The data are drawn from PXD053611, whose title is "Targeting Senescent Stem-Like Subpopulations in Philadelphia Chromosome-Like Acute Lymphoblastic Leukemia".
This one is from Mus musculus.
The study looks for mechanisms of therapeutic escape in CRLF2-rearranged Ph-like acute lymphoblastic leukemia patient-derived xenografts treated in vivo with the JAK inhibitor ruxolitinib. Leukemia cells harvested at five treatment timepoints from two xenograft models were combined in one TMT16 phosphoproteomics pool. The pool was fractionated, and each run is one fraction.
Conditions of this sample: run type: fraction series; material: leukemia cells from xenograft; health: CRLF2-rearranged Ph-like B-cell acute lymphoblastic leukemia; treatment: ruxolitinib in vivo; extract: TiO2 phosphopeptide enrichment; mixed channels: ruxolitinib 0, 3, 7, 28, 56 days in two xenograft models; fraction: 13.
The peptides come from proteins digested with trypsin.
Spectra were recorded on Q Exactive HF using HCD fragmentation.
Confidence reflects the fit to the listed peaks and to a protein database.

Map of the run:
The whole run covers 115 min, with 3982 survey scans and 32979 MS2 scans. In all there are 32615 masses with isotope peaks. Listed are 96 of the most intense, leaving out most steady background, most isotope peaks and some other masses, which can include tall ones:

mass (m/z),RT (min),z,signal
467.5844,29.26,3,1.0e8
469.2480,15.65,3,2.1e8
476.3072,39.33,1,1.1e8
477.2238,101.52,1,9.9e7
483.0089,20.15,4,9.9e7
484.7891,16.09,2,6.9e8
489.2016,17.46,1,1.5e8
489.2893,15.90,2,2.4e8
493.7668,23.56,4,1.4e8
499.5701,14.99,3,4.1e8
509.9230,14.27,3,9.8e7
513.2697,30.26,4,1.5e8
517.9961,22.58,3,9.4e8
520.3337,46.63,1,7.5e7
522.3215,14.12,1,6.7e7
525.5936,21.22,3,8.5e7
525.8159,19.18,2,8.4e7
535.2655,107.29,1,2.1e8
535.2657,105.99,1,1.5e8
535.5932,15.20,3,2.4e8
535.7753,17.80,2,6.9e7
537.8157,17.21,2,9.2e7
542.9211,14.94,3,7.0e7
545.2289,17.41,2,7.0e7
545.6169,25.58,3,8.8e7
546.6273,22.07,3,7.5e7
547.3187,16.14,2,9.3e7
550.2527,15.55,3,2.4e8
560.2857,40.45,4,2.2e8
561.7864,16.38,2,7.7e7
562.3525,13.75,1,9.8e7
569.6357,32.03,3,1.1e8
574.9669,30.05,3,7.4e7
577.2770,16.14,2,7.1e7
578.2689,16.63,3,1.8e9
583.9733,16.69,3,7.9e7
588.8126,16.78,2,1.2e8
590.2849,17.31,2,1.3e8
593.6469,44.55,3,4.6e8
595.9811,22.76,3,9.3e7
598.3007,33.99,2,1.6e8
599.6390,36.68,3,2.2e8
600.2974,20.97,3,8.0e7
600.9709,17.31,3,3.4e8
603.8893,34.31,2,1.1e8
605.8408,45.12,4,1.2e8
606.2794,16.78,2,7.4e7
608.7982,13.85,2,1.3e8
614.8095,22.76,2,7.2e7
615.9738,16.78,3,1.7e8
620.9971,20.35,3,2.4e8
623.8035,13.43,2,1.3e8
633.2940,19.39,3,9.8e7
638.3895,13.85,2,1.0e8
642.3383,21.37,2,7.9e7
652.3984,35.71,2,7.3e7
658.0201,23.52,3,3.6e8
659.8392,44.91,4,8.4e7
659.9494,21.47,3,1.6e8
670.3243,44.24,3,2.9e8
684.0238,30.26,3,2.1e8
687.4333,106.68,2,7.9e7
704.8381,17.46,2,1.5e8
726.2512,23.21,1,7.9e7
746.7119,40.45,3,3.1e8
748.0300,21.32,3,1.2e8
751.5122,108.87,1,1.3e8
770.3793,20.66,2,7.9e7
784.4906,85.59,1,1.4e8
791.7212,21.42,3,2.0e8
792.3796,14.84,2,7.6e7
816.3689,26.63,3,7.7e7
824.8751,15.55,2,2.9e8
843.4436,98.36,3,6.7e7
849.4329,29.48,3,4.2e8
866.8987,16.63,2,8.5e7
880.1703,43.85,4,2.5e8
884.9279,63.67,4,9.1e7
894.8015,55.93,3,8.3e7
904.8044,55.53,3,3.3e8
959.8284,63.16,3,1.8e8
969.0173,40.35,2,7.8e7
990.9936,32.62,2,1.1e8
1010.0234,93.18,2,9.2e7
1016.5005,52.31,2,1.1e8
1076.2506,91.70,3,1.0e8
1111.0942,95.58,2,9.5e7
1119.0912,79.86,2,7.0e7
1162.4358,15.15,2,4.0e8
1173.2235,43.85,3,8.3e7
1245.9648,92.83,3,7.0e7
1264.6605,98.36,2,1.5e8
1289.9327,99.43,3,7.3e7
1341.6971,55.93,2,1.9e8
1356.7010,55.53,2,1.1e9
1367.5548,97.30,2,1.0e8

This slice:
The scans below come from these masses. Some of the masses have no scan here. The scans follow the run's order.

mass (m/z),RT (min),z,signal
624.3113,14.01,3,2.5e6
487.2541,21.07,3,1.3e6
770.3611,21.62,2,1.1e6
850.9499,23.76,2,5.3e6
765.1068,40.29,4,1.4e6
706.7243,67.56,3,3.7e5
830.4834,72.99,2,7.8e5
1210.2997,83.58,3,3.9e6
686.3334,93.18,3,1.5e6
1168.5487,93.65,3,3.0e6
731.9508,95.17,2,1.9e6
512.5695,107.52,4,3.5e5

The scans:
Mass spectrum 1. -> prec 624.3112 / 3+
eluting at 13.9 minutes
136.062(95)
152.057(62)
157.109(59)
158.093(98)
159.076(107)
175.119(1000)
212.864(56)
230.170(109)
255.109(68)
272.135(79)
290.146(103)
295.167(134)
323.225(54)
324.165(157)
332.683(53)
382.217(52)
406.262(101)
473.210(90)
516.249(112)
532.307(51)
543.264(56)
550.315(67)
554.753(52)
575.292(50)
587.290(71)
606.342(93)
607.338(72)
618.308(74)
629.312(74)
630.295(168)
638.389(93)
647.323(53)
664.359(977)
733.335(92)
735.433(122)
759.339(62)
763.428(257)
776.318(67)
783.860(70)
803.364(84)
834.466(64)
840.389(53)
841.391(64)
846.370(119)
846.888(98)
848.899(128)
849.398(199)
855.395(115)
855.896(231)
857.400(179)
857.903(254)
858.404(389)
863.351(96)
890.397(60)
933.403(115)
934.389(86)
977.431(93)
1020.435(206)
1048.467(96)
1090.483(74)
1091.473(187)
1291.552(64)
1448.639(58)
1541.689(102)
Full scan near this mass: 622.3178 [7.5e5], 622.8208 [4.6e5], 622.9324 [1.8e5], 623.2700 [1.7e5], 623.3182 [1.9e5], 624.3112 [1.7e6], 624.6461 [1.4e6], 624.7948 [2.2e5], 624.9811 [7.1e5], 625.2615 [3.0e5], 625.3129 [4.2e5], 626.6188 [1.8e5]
Peptide: [TMTpro]-TGSGGVASSSESNRDR [99%]
Ions assigned: 157.109: y1-H2O; 158.093: y1-NH3; 159.076: internal AS; 175.119: y1; 272.135: y2-H2O; 290.146: y2; 324.165: y5++; 406.262: b1; 473.210: internal SNRD; 532.307: b3-H2O; 543.264: y4-NH3; 550.315: b3; 554.753: y10++; 607.338: b4; 618.308: precursor-H2O+++; 629.312: y5-H2O; 630.295: y5-NH3; 647.323: y5; 664.359: b5; 733.335: y15++; 735.433: a6; 759.339: y6-NH3; 763.428: b6; 834.466: b7; 840.389: b15-NH3++; 846.370: y7-NH3; 933.403: y8-NH3; 1020.435: y9-NH3; 1090.483: y10-H2O; 1091.473: y10-NH3; 1448.639: y15-NH3

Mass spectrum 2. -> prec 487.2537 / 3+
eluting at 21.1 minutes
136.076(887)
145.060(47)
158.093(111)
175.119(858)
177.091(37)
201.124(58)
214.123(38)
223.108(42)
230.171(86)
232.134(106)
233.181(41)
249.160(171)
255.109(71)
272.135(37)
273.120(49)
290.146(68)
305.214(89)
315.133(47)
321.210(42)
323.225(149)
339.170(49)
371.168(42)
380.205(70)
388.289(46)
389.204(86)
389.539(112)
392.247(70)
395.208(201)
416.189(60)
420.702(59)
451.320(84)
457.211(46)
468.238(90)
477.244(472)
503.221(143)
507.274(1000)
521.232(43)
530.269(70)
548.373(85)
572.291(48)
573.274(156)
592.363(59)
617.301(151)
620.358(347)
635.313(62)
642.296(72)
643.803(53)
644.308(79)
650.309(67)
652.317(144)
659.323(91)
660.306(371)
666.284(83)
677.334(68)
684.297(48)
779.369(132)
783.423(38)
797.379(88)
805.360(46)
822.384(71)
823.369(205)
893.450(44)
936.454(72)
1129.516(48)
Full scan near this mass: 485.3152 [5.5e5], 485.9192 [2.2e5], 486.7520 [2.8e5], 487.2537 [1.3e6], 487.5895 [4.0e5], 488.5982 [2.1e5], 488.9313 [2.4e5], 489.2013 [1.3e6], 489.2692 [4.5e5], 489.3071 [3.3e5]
Peptide: [TMTpro]-SDLYSSGRDR [99%]
Ions assigned: 136.076: immonium Y; 145.060: internal SG; 158.093: y1-NH3; 175.119: y1; 272.135: y2-H2O; 273.120: y2-NH3; 290.146: y2; 305.214: tag ion; 339.170: y6++; 392.247: b1; 416.189: internal SGRD; 420.702: y7++; 468.238: y8-H2O++; 477.244: y8++; 507.274: b2; 572.291: y5-H2O; 573.274: y5-NH3; 592.363: a3; 620.358: b3; 659.323: y6-H2O; 660.306: y6-NH3; 677.334: y6; 783.423: b4; 822.384: y7-H2O; 823.369: y7-NH3; 936.454: y8-NH3

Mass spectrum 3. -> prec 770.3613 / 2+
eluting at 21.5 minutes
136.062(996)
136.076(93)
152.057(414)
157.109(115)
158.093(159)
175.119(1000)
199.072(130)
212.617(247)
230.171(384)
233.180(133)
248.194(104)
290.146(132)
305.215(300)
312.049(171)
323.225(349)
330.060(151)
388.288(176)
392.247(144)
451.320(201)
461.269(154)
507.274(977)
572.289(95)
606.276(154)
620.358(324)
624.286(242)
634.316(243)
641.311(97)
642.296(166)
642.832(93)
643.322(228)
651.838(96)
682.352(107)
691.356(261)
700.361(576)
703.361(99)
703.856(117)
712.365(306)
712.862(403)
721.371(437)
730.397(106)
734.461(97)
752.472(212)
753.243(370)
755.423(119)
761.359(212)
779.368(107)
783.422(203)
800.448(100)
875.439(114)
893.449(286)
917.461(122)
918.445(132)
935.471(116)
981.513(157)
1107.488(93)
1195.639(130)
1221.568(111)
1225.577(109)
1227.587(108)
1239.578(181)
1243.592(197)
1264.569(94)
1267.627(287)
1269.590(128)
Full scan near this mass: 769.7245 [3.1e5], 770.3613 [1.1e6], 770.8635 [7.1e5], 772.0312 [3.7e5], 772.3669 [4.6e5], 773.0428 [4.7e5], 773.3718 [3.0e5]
Relative to scan 2, the neutral mass is about 79.97 Da heavier. The peaks in common include scan 2's b1, b2, b3, b4, y1 and y2.
Peptide: [TMTpro]-SDLYSS[Phospho]GRDR [75%]; [TMTpro]-SDLYS[Phospho]SGRDR [25%]
Ions assigned under the best match: 136.076: immonium Y; 157.109: y1-H2O; 158.093: y1-NH3; 175.119: y1; 290.146: y2; 305.215: tag ion; 392.247: b1; 507.274: b2; 572.289: y5-H3PO4; 620.358: b3; 634.316: b9-H3PO4++; 721.371: precursor-H3PO4++; 755.423: a4; 761.359: precursor-H2O++; 783.422: b4; 935.471: y8-H3PO4; 1267.627: b9-H3PO4

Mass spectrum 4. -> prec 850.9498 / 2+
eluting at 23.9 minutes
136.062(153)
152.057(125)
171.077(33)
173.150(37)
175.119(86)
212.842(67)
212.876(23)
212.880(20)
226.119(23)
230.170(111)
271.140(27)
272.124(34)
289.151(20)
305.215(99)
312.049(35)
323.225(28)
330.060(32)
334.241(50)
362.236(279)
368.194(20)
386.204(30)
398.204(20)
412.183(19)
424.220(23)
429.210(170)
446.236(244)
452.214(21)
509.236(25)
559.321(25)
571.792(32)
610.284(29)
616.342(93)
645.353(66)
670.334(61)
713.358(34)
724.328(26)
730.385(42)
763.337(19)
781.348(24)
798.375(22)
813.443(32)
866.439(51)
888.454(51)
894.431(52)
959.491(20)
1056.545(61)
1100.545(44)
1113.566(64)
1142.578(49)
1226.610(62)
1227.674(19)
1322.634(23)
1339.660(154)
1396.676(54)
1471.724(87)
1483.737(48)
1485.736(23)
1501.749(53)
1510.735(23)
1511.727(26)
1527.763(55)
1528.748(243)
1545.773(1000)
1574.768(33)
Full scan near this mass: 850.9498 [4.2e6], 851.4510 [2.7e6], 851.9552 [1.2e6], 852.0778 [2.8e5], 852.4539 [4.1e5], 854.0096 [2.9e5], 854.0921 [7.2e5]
Peptide: [TMTpro]-GP[Oxidation]P[Oxidation]GPAGTNGIP[Oxidation]GTR [75%]
Ions assigned: 175.119: y1; 226.119: internal GPA; 272.124: internal P[Oxidation]GT; 305.215: tag ion; 334.241: a1; 362.236: b1; 386.204: internal TNGI; 398.204: internal NGIP[Oxidation]; 429.210: y4-NH3; 446.236: y4; 452.214: internal P[Oxidation]P[Oxidation]GPA; 509.236: internal P[Oxidation]P[Oxidation]GPAG; 559.321: y5; 616.342: y6; 645.353: b4; 670.334: y14++; 713.358: y7-NH3; 730.385: y7; 813.443: b6; 888.454: y9; 959.491: y10; 1056.545: y11; 1113.566: y12; 1142.578: b10; 1226.610: y13; 1322.634: y14-NH3; 1339.660: y14

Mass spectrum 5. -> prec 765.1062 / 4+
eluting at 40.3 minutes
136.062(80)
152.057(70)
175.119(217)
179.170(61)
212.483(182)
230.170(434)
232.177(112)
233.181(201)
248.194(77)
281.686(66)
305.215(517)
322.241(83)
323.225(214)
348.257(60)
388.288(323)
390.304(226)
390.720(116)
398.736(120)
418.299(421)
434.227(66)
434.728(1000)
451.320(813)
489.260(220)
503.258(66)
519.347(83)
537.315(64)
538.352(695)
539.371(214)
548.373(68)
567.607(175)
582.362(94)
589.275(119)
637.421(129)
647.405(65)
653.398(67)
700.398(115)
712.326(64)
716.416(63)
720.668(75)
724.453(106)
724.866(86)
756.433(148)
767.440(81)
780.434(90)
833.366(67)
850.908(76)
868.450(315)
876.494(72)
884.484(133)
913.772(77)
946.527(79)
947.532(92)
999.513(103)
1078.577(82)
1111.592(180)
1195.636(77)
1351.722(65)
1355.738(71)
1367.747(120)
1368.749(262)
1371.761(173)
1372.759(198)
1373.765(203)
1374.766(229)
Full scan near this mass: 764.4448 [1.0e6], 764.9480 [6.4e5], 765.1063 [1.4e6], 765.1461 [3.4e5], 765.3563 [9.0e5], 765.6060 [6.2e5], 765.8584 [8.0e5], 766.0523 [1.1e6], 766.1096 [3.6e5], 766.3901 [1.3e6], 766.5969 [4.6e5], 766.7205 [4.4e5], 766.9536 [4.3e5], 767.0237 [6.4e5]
Peptide: [TMTpro]-REYDHM[Oxidation]NGSRES[Phospho]PVDC[Carbamidomethyl]SVSK[TMTpro] [75%]; [TMTpro]-REYDHM[Oxidation]NGS[Phospho]RESPVDC[Carbamidomethyl]SVSK[TMTpro] [15%]
Ions assigned under the best match: 305.215: tag ion; 434.728: b4++; 451.320: y1; 503.258: b5++; 538.352: y2; 637.421: y3; 724.453: y4; 868.450: b4; 884.484: y5; 999.513: y6; 1195.636: y8
Apparently also in the isolation window: [TMTpro]-ITQNNAMK[TMTpro] (2+), giving 519.347: b2; 582.362: y2; 647.405: b3; 653.398: y3; 767.440: y4; 946.527: b6

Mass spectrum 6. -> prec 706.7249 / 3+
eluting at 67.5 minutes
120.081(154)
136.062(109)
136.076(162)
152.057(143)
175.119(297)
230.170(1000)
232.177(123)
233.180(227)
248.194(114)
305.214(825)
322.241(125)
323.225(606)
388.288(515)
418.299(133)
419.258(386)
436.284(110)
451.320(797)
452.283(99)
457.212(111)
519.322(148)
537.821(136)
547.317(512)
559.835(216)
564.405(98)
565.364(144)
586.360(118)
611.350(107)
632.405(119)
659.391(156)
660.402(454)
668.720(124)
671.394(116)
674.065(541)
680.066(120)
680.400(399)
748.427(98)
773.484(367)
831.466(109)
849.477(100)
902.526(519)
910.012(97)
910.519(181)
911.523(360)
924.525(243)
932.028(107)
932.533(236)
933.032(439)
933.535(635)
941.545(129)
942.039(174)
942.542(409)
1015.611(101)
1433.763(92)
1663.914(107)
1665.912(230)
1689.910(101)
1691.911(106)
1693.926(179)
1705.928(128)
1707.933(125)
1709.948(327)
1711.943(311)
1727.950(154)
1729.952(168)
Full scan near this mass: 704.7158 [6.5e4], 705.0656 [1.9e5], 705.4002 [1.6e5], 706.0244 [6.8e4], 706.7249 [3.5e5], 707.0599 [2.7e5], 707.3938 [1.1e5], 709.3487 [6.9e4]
Peptide: [TMTpro]-NQLLEIRTS[Phospho]NNK[TMTpro] [80%]; [TMTpro]-NQLLEIRT[Phospho]SNNK[TMTpro] [15%]
Ions assigned under the best match: 305.214: tag ion; 419.258: b1; 451.320: y1; 519.322: a2; 547.317: b2; 559.835: y7-H3PO4++; 565.364: y2; 586.360: b7++; 632.405: a3; 660.402: b3; 671.394: b9-H3PO4++; 674.065: precursor-H3PO4+++; 748.427: y4-H3PO4; 773.484: b4; 849.477: y5-H3PO4; 902.526: b5; 1015.611: b6

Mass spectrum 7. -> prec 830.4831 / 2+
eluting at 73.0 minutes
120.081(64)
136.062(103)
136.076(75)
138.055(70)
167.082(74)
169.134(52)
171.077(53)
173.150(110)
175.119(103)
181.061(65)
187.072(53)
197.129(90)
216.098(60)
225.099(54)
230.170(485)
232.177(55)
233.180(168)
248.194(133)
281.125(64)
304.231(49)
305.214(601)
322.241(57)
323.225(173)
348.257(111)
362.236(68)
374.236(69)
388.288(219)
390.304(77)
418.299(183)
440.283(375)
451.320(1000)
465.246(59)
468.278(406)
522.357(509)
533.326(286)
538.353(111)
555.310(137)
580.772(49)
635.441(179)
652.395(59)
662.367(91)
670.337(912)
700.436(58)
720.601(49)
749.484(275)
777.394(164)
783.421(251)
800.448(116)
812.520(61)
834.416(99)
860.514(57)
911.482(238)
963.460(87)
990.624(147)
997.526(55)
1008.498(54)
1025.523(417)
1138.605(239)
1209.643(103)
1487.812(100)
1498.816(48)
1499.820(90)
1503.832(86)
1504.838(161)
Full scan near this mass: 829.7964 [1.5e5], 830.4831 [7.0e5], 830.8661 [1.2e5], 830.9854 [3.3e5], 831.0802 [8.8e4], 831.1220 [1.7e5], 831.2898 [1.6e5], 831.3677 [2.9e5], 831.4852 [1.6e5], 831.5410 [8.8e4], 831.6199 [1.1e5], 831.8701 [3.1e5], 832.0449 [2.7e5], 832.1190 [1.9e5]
Peptide: [TMTpro]-YSDLQNLAK[TMTpro] [99%]
Ions assigned: 136.076: immonium Y; 305.214: tag ion; 440.283: a1; 451.320: y1; 468.278: b1; 522.357: y2; 555.310: b2; 635.441: y3; 670.337: b3; 749.484: y4; 783.421: b4; 860.514: y5-NH3; 911.482: b5; 990.624: y6; 997.526: a6; 1008.498: b6-NH3; 1025.523: b6; 1138.605: b7; 1209.643: b8

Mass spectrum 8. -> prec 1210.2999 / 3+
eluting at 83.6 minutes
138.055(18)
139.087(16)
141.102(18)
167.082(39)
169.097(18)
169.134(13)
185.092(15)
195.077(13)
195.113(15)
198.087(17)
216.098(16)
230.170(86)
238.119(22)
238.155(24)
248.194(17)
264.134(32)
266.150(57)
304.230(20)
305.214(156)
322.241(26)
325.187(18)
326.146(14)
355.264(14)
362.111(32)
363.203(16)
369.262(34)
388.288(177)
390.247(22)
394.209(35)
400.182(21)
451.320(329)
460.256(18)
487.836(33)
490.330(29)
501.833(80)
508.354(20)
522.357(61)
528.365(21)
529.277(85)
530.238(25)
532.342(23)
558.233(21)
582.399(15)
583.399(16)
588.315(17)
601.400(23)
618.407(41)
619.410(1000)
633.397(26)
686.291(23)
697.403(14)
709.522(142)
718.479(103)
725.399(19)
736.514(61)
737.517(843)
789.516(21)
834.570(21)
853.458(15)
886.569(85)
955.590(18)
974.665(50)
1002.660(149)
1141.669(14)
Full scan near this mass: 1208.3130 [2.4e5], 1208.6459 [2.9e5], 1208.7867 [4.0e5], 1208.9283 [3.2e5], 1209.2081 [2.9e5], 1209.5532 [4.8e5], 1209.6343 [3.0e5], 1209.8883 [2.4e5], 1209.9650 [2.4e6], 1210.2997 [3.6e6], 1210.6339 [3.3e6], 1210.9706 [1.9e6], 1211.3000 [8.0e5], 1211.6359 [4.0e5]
Peptide: [TMTpro]-K[TMTpro]PPAPPS[Phospho]PVQSQSPSTNWS[Phospho]PAVPAK[TMTpro] as its M+1 isotope [75%]; [TMTpro]-K[TMTpro]PPAPPSPVQSQS[Phospho]PSTNWS[Phospho]PAVPAK[TMTpro] as its M+1 isotope [10%]
Ions assigned under the best match: 141.102: internal PA-CO; 167.082: internal SP-H2O; 169.097: internal PA; 185.092: internal SP; 195.113: internal PP; 198.087: internal QS-H2O; 216.098: internal QS; 266.150: internal PPA; 305.214: tag ion; 325.187: internal PVQ; 362.111: internal PPS[Phospho]; 363.203: internal PPAP; 369.262: b1++; 400.182: internal SQSP; 451.320: y1; 460.256: internal PPAPP; 501.833: b4++; 522.357: y2; 558.233: internal PPS[Phospho]PV; 601.400: y3-H2O; 619.410: y3; 633.397: b7-H3PO4++; 686.291: internal PPS[Phospho]PVQ; 709.522: a1; 718.479: y4; 737.517: b1; 789.516: y5; 834.570: b2; 886.569: y6; 955.590: y7-H3PO4; 974.665: a4; 1002.660: b4; 1141.669: y8-H3PO4

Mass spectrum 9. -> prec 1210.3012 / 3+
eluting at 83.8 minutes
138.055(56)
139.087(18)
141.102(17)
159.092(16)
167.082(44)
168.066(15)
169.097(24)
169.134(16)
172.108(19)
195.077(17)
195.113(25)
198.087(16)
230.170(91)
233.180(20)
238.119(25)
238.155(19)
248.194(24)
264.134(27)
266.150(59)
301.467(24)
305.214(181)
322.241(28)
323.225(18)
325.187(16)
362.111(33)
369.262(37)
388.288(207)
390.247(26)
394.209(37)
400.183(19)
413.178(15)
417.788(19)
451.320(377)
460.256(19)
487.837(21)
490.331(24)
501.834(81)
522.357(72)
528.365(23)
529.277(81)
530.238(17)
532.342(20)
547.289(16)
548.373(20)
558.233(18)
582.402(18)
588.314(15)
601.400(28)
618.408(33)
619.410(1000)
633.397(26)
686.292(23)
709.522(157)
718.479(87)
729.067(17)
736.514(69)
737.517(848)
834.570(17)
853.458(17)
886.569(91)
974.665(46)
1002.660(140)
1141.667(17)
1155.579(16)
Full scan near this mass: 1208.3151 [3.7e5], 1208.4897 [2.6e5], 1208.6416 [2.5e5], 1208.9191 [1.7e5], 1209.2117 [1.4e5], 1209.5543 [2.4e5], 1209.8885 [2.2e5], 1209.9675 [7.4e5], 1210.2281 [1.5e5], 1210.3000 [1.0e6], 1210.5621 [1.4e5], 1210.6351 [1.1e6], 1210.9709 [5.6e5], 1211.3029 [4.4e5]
Peptide: [TMTpro]-K[TMTpro]PPAPPS[Phospho]PVQSQSPSTNWS[Phospho]PAVPAK[TMTpro] as its M+1 isotope [65%]; [TMTpro]-K[TMTpro]PPAPPSPVQSQS[Phospho]PSTNWS[Phospho]PAVPAK[TMTpro] as its M+1 isotope [5%]; [TMTpro]-K[TMTpro]PPAPPS[Phospho]PVQSQS[Phospho]PSTNWSPAVPAK[TMTpro] as its M+1 isotope [5%]
Ions assigned under the best match: 141.102: internal PA-CO; 159.092: immonium W; 169.097: internal PA; 195.113: internal PP; 266.150: internal PPA; 305.214: tag ion; 325.187: internal PVQ; 362.111: internal PPS[Phospho]; 369.262: b1++; 400.183: internal SQSP; 417.788: b2++; 451.320: y1; 460.256: internal PPAPP; 501.834: b4++; 522.357: y2; 558.233: internal PPS[Phospho]PV; 601.400: y3-H2O; 619.410: y3; 633.397: b7-H3PO4++; 686.292: internal PPS[Phospho]PVQ; 709.522: a1; 718.479: y4; 737.517: b1; 834.570: b2; 886.569: y6; 974.665: a4; 1002.660: b4; 1141.667: y8-H3PO4

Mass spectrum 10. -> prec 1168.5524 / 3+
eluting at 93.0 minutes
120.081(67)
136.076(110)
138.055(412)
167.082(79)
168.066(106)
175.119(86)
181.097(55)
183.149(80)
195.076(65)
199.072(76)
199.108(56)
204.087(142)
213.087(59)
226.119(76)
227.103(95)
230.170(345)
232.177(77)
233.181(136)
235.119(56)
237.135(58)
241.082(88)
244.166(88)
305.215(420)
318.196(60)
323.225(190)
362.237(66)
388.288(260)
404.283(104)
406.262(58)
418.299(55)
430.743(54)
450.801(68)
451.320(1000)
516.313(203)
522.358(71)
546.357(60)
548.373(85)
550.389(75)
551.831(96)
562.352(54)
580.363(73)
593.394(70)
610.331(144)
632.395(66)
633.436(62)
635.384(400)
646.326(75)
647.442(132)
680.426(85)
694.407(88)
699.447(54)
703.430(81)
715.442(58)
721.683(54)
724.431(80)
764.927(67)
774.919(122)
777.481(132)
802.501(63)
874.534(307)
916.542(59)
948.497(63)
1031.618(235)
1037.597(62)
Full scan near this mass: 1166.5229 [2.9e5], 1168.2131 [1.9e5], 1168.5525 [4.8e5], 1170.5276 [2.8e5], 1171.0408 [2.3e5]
Peptide: [TMTpro]-RLAALALASSENSS[Phospho]T[Phospho]PEEC[Carbamidomethyl]EEVNEK[TMTpro] as its M+1 isotope [15%]; [TMTpro]-RLAALALASSENS[Phospho]ST[Phospho]PEEC[Carbamidomethyl]EEVNEK[TMTpro] as its M+1 isotope [10%]; [TMTpro]-RLAALALASS[Phospho]ENSST[Phospho]PEEC[Carbamidomethyl]EEVNEK[TMTpro] as its M+1 isotope [5%]; [TMTpro]-RLAALALASSENS[Phospho]S[Phospho]TPEEC[Carbamidomethyl]EEVNEK[TMTpro] as its M+1 isotope [5%]
Ions assigned under the best match: 305.215: tag ion; 323.225: b3++; 450.801: b6++; 451.320: y1; 562.352: y2-H2O; 580.363: y2; 694.407: y3; 699.447: b4-NH3

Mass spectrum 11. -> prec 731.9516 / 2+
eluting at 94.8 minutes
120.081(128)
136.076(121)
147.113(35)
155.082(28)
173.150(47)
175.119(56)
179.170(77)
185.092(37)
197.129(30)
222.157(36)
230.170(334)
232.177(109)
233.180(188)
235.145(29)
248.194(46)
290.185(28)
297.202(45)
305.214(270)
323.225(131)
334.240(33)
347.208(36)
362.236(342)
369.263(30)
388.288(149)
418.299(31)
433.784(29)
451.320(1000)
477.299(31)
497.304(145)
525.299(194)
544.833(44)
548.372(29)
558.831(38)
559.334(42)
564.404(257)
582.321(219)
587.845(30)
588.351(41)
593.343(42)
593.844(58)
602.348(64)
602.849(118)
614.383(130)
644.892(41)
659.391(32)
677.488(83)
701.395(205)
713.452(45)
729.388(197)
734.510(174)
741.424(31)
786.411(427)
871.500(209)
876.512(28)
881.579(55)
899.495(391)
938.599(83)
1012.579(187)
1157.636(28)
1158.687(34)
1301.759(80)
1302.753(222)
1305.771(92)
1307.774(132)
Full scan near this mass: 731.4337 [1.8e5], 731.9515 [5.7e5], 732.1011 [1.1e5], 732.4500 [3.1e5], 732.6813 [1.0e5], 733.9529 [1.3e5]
Peptide: [TMTpro]-GYGFGLIK[TMTpro] [99%]
Ions assigned: 120.081: immonium F; 136.076: immonium Y; 305.214: tag ion; 334.240: a1; 362.236: b1; 451.320: y1; 497.304: a2; 525.299: b2; 564.404: y2; 582.321: b3; 677.488: y3; 701.395: a4; 729.388: b4; 734.510: y4; 786.411: b5; 871.500: a6; 881.579: y5; 899.495: b6; 938.599: y6; 1012.579: b7

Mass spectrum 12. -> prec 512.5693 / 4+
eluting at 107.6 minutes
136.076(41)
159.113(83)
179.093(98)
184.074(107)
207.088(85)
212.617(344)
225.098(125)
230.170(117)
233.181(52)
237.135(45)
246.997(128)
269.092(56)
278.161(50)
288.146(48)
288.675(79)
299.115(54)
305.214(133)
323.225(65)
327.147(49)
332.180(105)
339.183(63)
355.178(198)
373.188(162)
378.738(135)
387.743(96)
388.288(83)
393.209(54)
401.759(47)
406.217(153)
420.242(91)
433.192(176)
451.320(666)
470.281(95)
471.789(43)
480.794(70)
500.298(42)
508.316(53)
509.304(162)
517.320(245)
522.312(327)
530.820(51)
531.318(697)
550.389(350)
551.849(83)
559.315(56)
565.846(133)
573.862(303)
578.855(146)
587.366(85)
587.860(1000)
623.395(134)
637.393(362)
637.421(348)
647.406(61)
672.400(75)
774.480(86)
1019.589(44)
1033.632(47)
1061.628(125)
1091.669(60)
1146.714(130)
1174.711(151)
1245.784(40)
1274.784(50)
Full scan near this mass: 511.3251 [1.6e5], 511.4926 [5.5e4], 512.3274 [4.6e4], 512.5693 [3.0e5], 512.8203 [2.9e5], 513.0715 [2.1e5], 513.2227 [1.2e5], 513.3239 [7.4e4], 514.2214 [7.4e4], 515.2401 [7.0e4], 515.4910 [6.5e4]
Peptide: [TMTpro]-DRLLASTLVHSVK[TMTpro] [99%]
Ions assigned: 207.088: internal HS-H2O; 225.098: internal HS; 237.135: internal VH; 288.675: b2++; 305.214: tag ion; 378.738: y4-H2O++; 387.743: y4++; 401.759: b4++; 420.242: b1; 451.320: y1; 471.789: b6-H2O++; 480.794: b6++; 508.316: precursor-NH3++++; 522.312: b7-H2O++; 531.318: b7++; 550.389: y2; 559.315: b2-NH3; 578.855: b8-H2O++; 587.860: b8++; 637.393: b9++; 637.421: y3; 672.400: b3-NH3; 774.480: y4; 1033.632: a7; 1061.628: b7; 1146.714: a8; 1174.711: b8

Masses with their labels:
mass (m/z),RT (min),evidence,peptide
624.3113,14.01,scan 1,[TMTpro]-TGSGGVASSSESNRDR
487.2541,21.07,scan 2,[TMTpro]-SDLYSSGRDR
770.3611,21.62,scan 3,[TMTpro]-SDLYSS[Phospho]GRDR (site uncertain)
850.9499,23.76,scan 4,[TMTpro]-GP[Oxidation]P[Oxidation]GPAGTNGIP[Oxidation]GTR (uncertain)
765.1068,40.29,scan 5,[TMTpro]-REYDHM[Oxidation]NGSRES[Phospho]PVDC[Carbamidomethyl]SVSK[TMTpro] (site uncertain)
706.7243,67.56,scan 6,[TMTpro]-NQLLEIRTS[Phospho]NNK[TMTpro] (site uncertain)
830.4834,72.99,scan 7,[TMTpro]-YSDLQNLAK[TMTpro]
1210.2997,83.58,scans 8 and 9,[TMTpro]-K[TMTpro]PPAPPS[Phospho]PVQSQSPSTNWS[Phospho]PAVPAK[TMTpro] as its M+1 isotope (site uncertain)
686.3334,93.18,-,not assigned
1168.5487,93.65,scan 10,[TMTpro]-RLAALALASSENSS[Phospho]T[Phospho]PEEC[Carbamidomethyl]EEVNEK[TMTpro] as its M+1 isotope (only a guess)
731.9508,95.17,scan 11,[TMTpro]-GYGFGLIK[TMTpro]
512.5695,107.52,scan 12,[TMTpro]-DRLLASTLVHSVK[TMTpro]